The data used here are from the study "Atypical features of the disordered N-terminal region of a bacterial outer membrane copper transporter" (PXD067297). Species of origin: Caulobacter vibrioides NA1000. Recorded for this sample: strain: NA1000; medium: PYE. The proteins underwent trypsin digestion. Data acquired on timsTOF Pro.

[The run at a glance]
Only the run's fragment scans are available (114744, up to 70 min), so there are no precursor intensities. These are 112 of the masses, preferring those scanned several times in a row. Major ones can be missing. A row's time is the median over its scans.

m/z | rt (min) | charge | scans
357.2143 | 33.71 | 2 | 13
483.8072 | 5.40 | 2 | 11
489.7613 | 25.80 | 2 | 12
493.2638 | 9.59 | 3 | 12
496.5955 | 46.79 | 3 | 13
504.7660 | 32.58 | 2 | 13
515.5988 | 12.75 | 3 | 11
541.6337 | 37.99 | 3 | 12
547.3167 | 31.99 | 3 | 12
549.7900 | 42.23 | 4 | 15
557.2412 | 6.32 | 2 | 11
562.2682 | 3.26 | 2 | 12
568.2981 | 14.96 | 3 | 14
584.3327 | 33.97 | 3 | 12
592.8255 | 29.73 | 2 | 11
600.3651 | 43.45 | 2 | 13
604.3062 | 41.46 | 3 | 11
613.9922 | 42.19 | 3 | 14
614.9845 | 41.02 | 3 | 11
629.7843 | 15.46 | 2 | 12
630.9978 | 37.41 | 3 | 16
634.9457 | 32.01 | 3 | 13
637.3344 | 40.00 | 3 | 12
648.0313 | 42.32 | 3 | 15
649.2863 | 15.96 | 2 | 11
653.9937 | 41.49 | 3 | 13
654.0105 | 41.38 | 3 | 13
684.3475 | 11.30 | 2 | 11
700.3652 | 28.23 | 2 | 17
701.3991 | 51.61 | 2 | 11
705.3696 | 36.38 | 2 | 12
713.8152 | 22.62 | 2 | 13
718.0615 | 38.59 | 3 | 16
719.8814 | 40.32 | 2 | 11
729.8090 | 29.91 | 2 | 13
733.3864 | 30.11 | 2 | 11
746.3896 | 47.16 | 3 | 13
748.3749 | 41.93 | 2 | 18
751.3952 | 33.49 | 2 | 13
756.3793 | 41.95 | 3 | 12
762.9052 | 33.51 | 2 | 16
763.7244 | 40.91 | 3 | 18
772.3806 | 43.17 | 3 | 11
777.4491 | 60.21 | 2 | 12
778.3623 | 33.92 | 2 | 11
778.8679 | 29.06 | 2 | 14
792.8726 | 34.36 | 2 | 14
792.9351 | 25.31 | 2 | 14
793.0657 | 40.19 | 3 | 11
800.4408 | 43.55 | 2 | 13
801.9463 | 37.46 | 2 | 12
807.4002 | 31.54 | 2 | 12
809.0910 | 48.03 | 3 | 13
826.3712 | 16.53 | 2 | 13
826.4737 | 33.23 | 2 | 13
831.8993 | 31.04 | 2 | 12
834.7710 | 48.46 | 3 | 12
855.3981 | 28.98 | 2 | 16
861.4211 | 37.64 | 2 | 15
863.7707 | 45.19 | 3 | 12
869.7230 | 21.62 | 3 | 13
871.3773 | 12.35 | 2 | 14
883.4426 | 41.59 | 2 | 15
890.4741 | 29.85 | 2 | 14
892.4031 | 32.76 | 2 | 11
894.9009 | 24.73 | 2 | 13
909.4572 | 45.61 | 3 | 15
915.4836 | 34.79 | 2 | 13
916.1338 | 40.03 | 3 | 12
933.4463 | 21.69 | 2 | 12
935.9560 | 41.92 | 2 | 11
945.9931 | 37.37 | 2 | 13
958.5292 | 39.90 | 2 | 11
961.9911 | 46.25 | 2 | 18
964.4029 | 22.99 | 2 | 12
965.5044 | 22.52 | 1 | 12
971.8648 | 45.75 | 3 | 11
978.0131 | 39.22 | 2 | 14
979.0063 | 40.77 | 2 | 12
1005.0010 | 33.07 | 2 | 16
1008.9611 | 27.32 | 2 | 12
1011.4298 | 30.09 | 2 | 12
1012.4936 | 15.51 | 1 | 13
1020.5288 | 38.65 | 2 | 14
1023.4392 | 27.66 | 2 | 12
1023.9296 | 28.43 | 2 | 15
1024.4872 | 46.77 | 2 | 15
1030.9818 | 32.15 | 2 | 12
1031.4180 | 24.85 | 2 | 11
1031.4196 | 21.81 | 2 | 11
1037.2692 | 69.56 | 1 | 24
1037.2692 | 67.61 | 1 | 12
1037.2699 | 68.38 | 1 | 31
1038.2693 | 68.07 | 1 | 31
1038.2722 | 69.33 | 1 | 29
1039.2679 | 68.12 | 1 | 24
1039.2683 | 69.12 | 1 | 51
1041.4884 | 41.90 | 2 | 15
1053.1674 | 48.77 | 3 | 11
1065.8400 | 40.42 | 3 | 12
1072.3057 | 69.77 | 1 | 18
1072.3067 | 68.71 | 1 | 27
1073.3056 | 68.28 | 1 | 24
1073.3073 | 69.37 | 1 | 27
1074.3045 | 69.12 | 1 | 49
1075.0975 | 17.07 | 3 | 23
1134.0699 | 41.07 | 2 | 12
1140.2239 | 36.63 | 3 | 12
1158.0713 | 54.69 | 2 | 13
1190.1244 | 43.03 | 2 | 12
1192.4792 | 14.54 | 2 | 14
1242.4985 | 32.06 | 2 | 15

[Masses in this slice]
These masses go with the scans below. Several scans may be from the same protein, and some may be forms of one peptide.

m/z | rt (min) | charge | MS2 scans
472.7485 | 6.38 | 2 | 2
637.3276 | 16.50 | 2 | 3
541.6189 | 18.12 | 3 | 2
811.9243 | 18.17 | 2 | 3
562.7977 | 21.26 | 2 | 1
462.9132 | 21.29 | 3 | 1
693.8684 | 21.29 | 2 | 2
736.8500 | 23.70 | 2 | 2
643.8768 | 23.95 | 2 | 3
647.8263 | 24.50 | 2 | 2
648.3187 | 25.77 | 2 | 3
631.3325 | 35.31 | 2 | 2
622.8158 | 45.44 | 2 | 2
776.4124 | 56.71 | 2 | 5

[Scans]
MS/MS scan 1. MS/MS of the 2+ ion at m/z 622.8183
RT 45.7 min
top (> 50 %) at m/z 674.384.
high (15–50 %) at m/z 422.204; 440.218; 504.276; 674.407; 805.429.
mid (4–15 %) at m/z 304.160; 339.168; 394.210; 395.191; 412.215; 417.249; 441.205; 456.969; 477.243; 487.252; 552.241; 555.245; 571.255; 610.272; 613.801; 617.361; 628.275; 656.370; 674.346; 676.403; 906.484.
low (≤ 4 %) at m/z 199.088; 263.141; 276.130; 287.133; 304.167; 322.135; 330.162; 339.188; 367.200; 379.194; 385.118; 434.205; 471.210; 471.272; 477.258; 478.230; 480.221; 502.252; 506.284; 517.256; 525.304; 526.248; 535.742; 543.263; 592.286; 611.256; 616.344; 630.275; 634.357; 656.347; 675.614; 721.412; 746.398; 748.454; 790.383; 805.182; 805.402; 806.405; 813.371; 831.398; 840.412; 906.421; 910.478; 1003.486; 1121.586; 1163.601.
Peptide call: [Gln->pyro-Glu]-QLNTMGLSLER, very high, 99%
Protein: Phosphoglucosamine mutase (glmM, B8GXK7)
Matched peaks: y2 at 304.160 | y3 at 417.249 | y4 at 504.276 | y5 at 617.361 | y6 at 674.384 | y7 at 805.429 | y8 at 906.484 | b3 at 339.168 | b4 at 440.218 | b5 at 571.255 | b6 at 628.275 | y2-17 at 287.133 | y4-17 at 487.252 | y6-18 at 656.370 | y7-18^2+ at 394.210 | y9-17 at 1003.486 | y9-17^2+ at 502.252 | b3-17 at 322.135 | b4-18 at 422.204 | b6-18 at 610.272 | b6-17 at 611.256 | a5 at 543.263

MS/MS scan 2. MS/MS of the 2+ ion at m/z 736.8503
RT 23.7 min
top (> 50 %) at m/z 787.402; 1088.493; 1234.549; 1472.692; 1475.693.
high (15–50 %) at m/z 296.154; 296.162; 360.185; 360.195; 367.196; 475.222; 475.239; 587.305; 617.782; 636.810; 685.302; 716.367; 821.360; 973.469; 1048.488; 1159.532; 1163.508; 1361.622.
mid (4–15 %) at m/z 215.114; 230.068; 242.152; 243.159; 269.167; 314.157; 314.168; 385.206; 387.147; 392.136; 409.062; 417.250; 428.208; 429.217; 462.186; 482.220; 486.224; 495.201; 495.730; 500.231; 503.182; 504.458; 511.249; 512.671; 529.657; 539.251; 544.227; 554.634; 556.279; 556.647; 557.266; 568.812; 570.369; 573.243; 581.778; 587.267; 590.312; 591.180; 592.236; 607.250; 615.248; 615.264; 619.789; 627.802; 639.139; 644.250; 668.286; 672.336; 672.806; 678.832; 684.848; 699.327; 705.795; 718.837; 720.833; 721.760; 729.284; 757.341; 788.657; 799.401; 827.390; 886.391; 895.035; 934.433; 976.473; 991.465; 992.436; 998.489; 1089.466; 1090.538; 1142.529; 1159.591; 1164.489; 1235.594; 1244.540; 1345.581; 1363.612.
Peptide call: EAIADGEAQLN[Deamidated]GAGR, very high, 99%
Protein: Phosphoglucosamine mutase (glmM, B8GXK7)
Matched peaks: y4 at 360.195 | y5 at 475.222 | y7 at 716.367 | y8 at 787.402 | y10 at 973.469 | y11 at 1088.493 | y12 at 1159.532 | y13^2+ at 636.810 | y14^2+ at 672.336 | b3 at 314.168 | b4 at 385.206 | b5 at 500.231 | b6 at 557.266 | b8 at 757.341 | b10 at 998.489 | y2-17 at 215.114 | y12-17 at 1142.529 | y13-18^2+ at 627.802 | b3-18 at 296.162 | b4-18 at 367.196 | b5-18 at 482.220 | b6-18 at 539.251 | b7-18 at 668.286 | precursor at 1472.692

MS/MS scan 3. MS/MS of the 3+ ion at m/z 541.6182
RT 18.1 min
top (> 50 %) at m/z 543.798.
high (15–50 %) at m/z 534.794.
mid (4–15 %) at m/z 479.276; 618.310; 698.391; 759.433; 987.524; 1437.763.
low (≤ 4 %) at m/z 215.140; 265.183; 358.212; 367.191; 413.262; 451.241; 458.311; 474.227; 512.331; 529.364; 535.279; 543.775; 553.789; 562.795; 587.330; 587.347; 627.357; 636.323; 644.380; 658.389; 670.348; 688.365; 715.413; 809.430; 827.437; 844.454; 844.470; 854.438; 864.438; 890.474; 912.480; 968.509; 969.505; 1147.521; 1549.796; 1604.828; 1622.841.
Peptide call: GQANKHPMTAEVALR, very high, 99%
Protein: Phosphoglucosamine mutase (glmM, B8GXK7)
Matched peaks: y4 at 458.311 | y5 at 587.347 | y6 at 658.389 | y7 at 759.433 | y8 at 890.474 | y9 at 987.524 | y10^2+ at 562.795 | y13 at 1437.763 | b6 at 636.323 | b7^2+ at 367.191 | y9-18 at 969.505 | y10-18^2+ at 553.789 | b6-18 at 618.310 | b9-18^2+ at 474.227 | b11-18 at 1147.521 | precursor at 1622.841

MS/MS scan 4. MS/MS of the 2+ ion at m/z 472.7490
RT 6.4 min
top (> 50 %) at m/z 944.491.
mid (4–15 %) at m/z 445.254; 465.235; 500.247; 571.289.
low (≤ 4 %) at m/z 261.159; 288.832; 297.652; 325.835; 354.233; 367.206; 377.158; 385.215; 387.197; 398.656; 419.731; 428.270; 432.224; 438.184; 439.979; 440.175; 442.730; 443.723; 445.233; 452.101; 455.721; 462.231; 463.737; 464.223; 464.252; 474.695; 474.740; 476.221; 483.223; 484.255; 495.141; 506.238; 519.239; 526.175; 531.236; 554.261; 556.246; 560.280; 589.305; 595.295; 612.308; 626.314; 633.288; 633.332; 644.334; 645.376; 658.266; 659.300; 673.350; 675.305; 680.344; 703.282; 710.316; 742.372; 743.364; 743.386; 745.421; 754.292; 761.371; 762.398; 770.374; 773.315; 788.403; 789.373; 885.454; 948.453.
Peptide call: RIDDAQAR, very high, 99%
Protein: Phosphoglucosamine mutase (glmM, B8GXK7)
Matched peaks: y4 at 445.254 | y5 at 560.280 | y6 at 675.305 | y7 at 788.403 | b3 at 385.215 | b4 at 500.247 | b5 at 571.289 | b7 at 770.374 | y6-17 at 658.266 | b3-18 at 367.206 | b4-17 at 483.223 | b5-17 at 554.261 | precursor-18^2+ at 463.737 | precursor at 944.491

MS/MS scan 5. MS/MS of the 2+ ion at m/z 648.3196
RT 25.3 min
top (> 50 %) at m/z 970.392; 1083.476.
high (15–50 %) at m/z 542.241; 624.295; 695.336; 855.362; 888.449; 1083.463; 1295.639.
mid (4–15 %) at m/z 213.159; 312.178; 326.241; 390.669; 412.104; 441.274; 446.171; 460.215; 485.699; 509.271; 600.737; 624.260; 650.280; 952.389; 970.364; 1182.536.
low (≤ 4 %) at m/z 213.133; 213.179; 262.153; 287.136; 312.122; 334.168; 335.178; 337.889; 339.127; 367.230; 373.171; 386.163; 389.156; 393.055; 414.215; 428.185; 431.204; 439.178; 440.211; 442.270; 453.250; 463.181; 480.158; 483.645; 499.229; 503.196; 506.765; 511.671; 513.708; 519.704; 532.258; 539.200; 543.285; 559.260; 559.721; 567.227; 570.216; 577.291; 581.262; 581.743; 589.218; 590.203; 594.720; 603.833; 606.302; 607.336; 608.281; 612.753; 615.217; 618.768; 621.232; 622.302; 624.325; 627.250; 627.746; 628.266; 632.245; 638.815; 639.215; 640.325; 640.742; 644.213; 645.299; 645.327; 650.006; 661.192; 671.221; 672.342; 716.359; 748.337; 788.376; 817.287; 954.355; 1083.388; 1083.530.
Peptide call: IVIDC[Carbamidomethyl]AN[Deamidated]GAAYK, very high, 99%
Protein: Phosphoglucosamine mutase (glmM, B8GXK7)
Matched peaks: y5 at 509.271 | y6 at 624.295 | y7 at 695.336 | y8 at 855.362 | y8^2+ at 428.185 | y9 at 970.392 | y9^2+ at 485.699 | y10 at 1083.476 | y10^2+ at 542.241 | y11 at 1182.536 | b2 at 213.159 | b3 at 326.241 | b4 at 441.274 | b6 at 672.342 | y9-18 at 952.389

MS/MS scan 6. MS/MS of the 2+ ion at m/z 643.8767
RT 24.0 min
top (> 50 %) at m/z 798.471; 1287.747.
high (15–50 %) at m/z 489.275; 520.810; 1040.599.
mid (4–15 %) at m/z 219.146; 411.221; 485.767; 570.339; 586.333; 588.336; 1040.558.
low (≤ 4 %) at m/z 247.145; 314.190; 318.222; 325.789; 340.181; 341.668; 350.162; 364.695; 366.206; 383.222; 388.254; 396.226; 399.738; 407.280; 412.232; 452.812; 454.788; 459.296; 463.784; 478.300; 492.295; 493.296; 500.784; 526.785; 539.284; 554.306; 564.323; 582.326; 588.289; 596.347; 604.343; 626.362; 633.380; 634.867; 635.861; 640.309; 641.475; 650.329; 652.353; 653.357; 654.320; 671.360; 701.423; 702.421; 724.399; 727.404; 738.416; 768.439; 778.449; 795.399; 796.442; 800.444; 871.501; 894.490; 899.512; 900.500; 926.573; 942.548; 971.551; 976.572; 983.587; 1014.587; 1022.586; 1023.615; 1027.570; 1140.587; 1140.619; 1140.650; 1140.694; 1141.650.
Peptide call: FVGGKPLEAAAVK, very high, 99%
Protein: Phosphoglucosamine mutase (glmM, B8GXK7)
Matched peaks: y4 at 388.254 | y5 at 459.296 | y6 at 588.336 | y7 at 701.423 | y8 at 798.471 | y8^2+ at 399.738 | y9 at 926.573 | y9^2+ at 463.784 | y10 at 983.587 | y10^2+ at 492.295 | y11 at 1040.599 | y11^2+ at 520.810 | y12^2+ at 570.339 | b2 at 247.145 | b5 at 489.275 | b6 at 586.333 | b9 at 899.512 | b10^2+ at 485.767 | b12 at 1140.650 | y9-18^2+ at 454.788 | y11-18 at 1022.586 | a2 at 219.146 | a9 at 871.501 | precursor-18^2+ at 634.867 | internal-PLEA at 411.221 | b12 M+1 at 1141.650

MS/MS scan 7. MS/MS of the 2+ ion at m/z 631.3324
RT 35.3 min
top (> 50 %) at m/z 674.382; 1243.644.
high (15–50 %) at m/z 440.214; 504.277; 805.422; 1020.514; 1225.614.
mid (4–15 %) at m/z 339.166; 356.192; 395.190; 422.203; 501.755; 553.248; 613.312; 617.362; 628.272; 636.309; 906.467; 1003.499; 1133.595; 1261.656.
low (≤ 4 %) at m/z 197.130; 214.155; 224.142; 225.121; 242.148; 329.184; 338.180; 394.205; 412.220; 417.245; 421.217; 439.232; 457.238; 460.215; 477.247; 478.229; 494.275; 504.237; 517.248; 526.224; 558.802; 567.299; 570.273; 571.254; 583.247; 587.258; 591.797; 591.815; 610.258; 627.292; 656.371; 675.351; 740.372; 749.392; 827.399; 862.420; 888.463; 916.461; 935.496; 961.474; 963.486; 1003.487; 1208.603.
Against scan 1, the neutral mass is about 17.03 Da heavier. The peaks in common include that scan's y3, y4, y5, y6, y7 and y8. Moved by the same mass: scan 1's b3 to 356.192, b4 to 457.238.
Peptide call: QLNTMGLSLER, very high, 99%
Protein: Phosphoglucosamine mutase (glmM, B8GXK7)
Matched peaks: y3 at 417.245 | y4 at 504.277 | y5 at 617.362 | y6 at 674.382 | y7 at 805.422 | y8 at 906.467 | y9 at 1020.514 | y10 at 1133.595 | y10^2+ at 567.299 | b2 at 242.148 | b3 at 356.192 | b4 at 457.238 | y6-18 at 656.371 | y6-17^2+ at 329.184 | y7-18^2+ at 394.205 | y8-18 at 888.463 | y9-17 at 1003.487 | y9-18^2+ at 501.755 | b2-18 at 224.142 | b2-17 at 225.121 | b3-18 at 338.180 | b3-17 at 339.166 | b4-18 at 439.232 | b4-17 at 440.214 | b5-18 at 570.273 | b5-17 at 571.254 | b6-18 at 627.292 | b6-17 at 628.272 | b7-18 at 740.372 | b8-18 at 827.399 | a2 at 214.155 | precursor at 1261.656

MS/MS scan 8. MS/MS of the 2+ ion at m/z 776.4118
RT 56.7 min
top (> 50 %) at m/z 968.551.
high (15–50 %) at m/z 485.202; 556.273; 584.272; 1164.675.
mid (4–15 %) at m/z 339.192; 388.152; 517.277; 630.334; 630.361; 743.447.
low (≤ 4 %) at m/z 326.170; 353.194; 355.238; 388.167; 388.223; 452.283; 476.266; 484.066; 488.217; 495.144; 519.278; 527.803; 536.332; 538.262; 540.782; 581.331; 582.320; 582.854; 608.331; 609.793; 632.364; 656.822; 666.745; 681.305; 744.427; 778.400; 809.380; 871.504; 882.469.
Peptide call: [Gln->pyro-Glu]-QFEPVPQLLENVR, very high, 99%
Protein: Phosphoglucosamine mutase (glmM, B8GXK7)
Matched peaks: y3 at 388.223 | y4 at 517.277 | y5 at 630.361 | y6 at 743.447 | y7 at 871.504 | y8 at 968.551 | y10 at 1164.675 | b3 at 388.152 | b4 at 485.202 | b5 at 584.272 | b7 at 809.380 | y8-17^2+ at 476.266 | a5 at 556.273 | internal-EPV at 326.170 | internal-PQLLE at 581.331

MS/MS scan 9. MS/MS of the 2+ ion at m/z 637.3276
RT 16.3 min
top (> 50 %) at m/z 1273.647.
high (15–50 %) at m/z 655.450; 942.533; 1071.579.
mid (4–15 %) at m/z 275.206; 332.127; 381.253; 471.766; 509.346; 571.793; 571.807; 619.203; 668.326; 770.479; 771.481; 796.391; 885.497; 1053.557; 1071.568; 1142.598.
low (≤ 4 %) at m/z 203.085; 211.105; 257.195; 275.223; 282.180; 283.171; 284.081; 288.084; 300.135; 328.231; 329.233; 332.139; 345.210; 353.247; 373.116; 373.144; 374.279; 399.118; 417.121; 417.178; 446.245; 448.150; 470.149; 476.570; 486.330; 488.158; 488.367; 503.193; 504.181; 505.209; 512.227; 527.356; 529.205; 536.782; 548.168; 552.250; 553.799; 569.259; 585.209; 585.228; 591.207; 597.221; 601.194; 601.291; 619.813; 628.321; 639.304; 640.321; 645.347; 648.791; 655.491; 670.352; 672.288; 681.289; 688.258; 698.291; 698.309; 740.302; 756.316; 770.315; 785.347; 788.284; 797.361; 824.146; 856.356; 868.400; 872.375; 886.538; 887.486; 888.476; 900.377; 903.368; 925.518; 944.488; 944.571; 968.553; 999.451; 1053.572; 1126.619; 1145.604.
Peptide call: MAEGDDPALVKK, very high, 99%
Protein: Phosphoglucosamine mutase (glmM, B8GXK7)
Matched peaks: y2 at 275.206 | y3 at 374.279 | y6 at 655.450 | y6^2+ at 328.231 | y7 at 770.479 | y8 at 885.497 | y9 at 942.533 | y9^2+ at 471.766 | y10 at 1071.568 | y11 at 1142.598 | y11^2+ at 571.807 | b2 at 203.085 | b3 at 332.127 | b5 at 504.181 | b6 at 619.203 | b9 at 900.377 | b10 at 999.451 | y2-18 at 257.195 | y10-18 at 1053.557 | b6-18 at 601.194 | a6 at 591.207 | precursor-18^2+ at 628.321 | precursor at 1273.647 | internal-PAL at 282.180 | internal-GDD at 288.084 | internal-PALVK at 509.346

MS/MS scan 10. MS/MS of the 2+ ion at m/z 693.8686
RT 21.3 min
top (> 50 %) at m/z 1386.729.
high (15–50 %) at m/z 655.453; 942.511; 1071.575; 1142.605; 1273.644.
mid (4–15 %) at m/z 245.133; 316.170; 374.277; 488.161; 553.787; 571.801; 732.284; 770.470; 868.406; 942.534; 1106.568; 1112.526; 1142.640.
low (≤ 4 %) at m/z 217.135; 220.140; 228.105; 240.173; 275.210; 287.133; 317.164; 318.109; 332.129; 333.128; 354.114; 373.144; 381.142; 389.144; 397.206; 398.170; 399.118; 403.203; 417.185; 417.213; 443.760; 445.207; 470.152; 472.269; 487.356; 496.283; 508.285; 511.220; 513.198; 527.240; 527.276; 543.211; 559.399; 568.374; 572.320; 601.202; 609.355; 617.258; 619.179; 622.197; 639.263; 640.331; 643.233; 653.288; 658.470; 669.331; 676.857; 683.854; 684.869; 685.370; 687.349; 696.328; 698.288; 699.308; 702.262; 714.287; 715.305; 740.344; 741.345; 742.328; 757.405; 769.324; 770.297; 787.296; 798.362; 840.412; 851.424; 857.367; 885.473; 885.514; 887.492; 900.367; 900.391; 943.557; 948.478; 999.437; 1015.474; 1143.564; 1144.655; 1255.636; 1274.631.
Compared with scan 9, this peptide measures about 113.08 Da heavier. Shared peaks include scan 9's y3, y6, y7, y8, y9, y10, y11 and y11^2+. Shifted by that mass: scan 9's b2 to 316.170 (b3 here), b3 to 445.207 (b4 here), b5 to 617.258 (b6 here), b6 to 732.284 (b7 here), b10 to 1112.526 (b11 here).
Peptide call: IMAEGDDPALVKK, very high, 99%
Protein: Phosphoglucosamine mutase (glmM, B8GXK7)
Matched peaks: y2 at 275.210 | y3 at 374.277 | y4 at 487.356 | y6 at 655.453 | y7 at 770.470 | y8 at 885.514 | y9 at 942.534 | y10 at 1071.575 | y11 at 1142.605 | y11^2+ at 571.801 | y12 at 1273.644 | b2 at 245.133 | b3 at 316.170 | b4 at 445.207 | b6 at 617.258 | b7 at 732.284 | b9 at 900.367 | b11 at 1112.526 | y10-18^2+ at 527.276 | y12-18 at 1255.636 | b7-18 at 714.287 | a2 at 217.135 | a4 at 417.213 | precursor-18^2+ at 684.869 | precursor at 1386.729 | internal-MAE at 332.129 | internal-DPAL at 397.206

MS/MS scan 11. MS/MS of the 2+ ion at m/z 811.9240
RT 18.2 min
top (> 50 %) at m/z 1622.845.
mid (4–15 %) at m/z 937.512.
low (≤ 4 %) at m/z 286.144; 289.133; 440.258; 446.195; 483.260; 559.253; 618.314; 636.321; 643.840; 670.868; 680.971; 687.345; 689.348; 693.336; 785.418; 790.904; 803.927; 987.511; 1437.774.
Same neutral mass as scan 3, in a different charge state and at about the same time. Shared peaks include scan 3's b6, y9 and y13.
Peptide call: GQANKHPMTAEVALR, low, 60%; alternatively another sequence or form, low, 40%
Protein: Phosphoglucosamine mutase (glmM, B8GXK7), if the peptide is right
Matched peaks: y9 at 987.511 | y13 at 1437.774 | b6 at 636.321 | b6-18 at 618.314 | precursor at 1622.845

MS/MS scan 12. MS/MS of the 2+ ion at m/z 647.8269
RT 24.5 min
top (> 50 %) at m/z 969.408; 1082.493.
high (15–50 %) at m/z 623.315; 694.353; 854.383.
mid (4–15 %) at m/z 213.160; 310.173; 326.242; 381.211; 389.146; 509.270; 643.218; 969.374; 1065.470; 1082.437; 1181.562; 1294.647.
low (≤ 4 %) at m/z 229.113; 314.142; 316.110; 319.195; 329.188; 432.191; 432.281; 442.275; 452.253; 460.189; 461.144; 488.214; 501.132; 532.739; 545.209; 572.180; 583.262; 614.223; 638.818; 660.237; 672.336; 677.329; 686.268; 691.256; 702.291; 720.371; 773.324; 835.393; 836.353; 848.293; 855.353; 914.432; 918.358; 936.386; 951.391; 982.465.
Against scan 5, the neutral mass is about 0.99 Da lighter. Recurring here: scan 5's b2, b3, b6 and y5. Moved by the same mass: scan 5's y6 to 623.315, y7 to 694.353, y8 to 854.383, y9 to 969.408, y10 to 1082.493.
Peptide call: IVIDC[Carbamidomethyl]ANGAAYK, very high, 99%
Protein: Phosphoglucosamine mutase (glmM, B8GXK7)
Matched peaks: y2 at 310.173 | y3 at 381.211 | y4 at 452.253 | y5 at 509.270 | y6 at 623.315 | y7 at 694.353 | y8 at 854.383 | y9 at 969.408 | y10 at 1082.493 | y11 at 1181.562 | b2 at 213.160 | b3 at 326.242 | b6 at 672.336 | b9 at 914.432 | y7-17 at 677.329 | y9-18 at 951.391 | y10-17 at 1065.470 | y10-18^2+ at 532.739 | precursor-18^2+ at 638.818 | precursor at 1294.647 | internal-IDC[Carbamidomethyl] at 389.146 | internal-DC[Carbamidomethyl]AN at 461.144 | internal-VIDC[Carbamidomethyl] at 488.214

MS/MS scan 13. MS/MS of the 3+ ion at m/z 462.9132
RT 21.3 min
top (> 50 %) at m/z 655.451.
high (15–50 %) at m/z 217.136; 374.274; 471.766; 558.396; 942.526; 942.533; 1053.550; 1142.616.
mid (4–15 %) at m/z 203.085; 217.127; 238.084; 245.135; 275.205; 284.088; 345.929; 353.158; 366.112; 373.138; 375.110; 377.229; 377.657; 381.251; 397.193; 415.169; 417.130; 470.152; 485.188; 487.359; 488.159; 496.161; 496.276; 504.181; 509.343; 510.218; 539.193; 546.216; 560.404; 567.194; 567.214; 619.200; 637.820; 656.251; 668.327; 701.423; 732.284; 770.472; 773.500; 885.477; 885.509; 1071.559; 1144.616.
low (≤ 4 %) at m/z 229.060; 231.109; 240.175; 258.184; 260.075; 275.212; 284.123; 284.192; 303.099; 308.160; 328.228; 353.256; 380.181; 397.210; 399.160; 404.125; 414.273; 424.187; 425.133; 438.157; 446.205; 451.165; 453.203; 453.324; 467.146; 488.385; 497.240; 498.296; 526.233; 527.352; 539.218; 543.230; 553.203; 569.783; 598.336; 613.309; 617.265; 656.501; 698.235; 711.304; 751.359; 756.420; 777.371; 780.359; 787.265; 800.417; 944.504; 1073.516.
Same neutral mass as scan 10, in a different charge state and at about the same time. Recurring here: that scan's y3, y4, y6, y7, y8, y9, y10 and y11.
Peptide call: IMAEGDDPALVKK, very high, 99%
Protein: Phosphoglucosamine mutase (glmM, B8GXK7)
Matched peaks: y2 at 275.205 | y3 at 374.274 | y4 at 487.359 | y5 at 558.396 | y6 at 655.451 | y6^2+ at 328.228 | y7 at 770.472 | y8 at 885.509 | y9 at 942.526 | y9^2+ at 471.766 | y10 at 1071.559 | y11 at 1142.616 | b2 at 245.135 | b6 at 617.265 | b7 at 732.284 | y2-17 at 258.184 | y7-17^2+ at 377.229 | y10-18 at 1053.550 | a2 at 217.136 | internal-MA at 203.085 | internal-DPA at 284.123 | internal-AEGD at 373.138 | internal-PALV at 381.251 | internal-DPAL at 397.210 | internal-PALVK at 509.343

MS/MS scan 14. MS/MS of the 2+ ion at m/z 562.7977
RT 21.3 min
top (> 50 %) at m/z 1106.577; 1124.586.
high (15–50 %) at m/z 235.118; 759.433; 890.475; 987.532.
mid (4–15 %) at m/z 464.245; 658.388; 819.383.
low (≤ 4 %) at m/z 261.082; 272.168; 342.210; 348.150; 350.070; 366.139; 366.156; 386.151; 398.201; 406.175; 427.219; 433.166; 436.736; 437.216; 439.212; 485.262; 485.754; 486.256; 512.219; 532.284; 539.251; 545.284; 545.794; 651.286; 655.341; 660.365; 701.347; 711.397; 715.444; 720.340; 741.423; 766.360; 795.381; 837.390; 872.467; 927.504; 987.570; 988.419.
Compared with scan 3, the neutral mass is about 498.25 Da lighter. The peaks in common include that scan's y6, y7, y8 and y9.
Peptide call: HPMTAEVALR, very high, 99%
Protein: Phosphoglucosamine mutase (glmM, B8GXK7)
Matched peaks: y6 at 658.388 | y7 at 759.433 | y8 at 890.475 | y9 at 987.532 | b2 at 235.118 | b3 at 366.156 | b7 at 766.360 | b8 at 837.390 | y3-17 at 342.210 | y7-18 at 741.423 | y8-18 at 872.467 | y8-18^2+ at 436.736 | y9-18^2+ at 485.262 | y9-17^2+ at 485.754 | b3-18 at 348.150 | b8-18 at 819.383 | precursor at 1124.586

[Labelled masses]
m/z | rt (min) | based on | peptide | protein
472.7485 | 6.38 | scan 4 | RIDDAQAR | glmM
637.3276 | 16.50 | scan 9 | MAEGDDPALVKK | glmM
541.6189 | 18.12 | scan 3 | GQANKHPMTAEVALR | glmM
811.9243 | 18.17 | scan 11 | GQANKHPMTAEVALR (uncertain) | glmM, if the peptide is right
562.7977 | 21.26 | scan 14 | HPMTAEVALR | glmM
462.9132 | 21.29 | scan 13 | IMAEGDDPALVKK | glmM
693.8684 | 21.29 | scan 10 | IMAEGDDPALVKK | glmM
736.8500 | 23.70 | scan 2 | EAIADGEAQLN[Deamidated]GAGR | glmM
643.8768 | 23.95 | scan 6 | FVGGKPLEAAAVK | glmM
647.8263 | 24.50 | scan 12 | IVIDC[Carbamidomethyl]ANGAAYK | glmM
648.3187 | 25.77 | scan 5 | IVIDC[Carbamidomethyl]AN[Deamidated]GAAYK | glmM
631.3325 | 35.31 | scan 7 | QLNTMGLSLER | glmM
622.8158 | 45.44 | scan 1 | [Gln->pyro-Glu]-QLNTMGLSLER | glmM
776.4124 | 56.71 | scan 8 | [Gln->pyro-Glu]-QFEPVPQLLENVR | glmM

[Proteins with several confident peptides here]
- Scans 1, 2, 3, 4, 5, 6, 7, 8, 9, 10, 12, 13 and 14: 10 peptides of Phosphoglucosamine mutase (glmM, B8GXK7). These scans cover residues 14-28, 154-161, 181-192, 298-308, 370-410 and 424-436 of its 448 residues. Scan 11 may belong here too.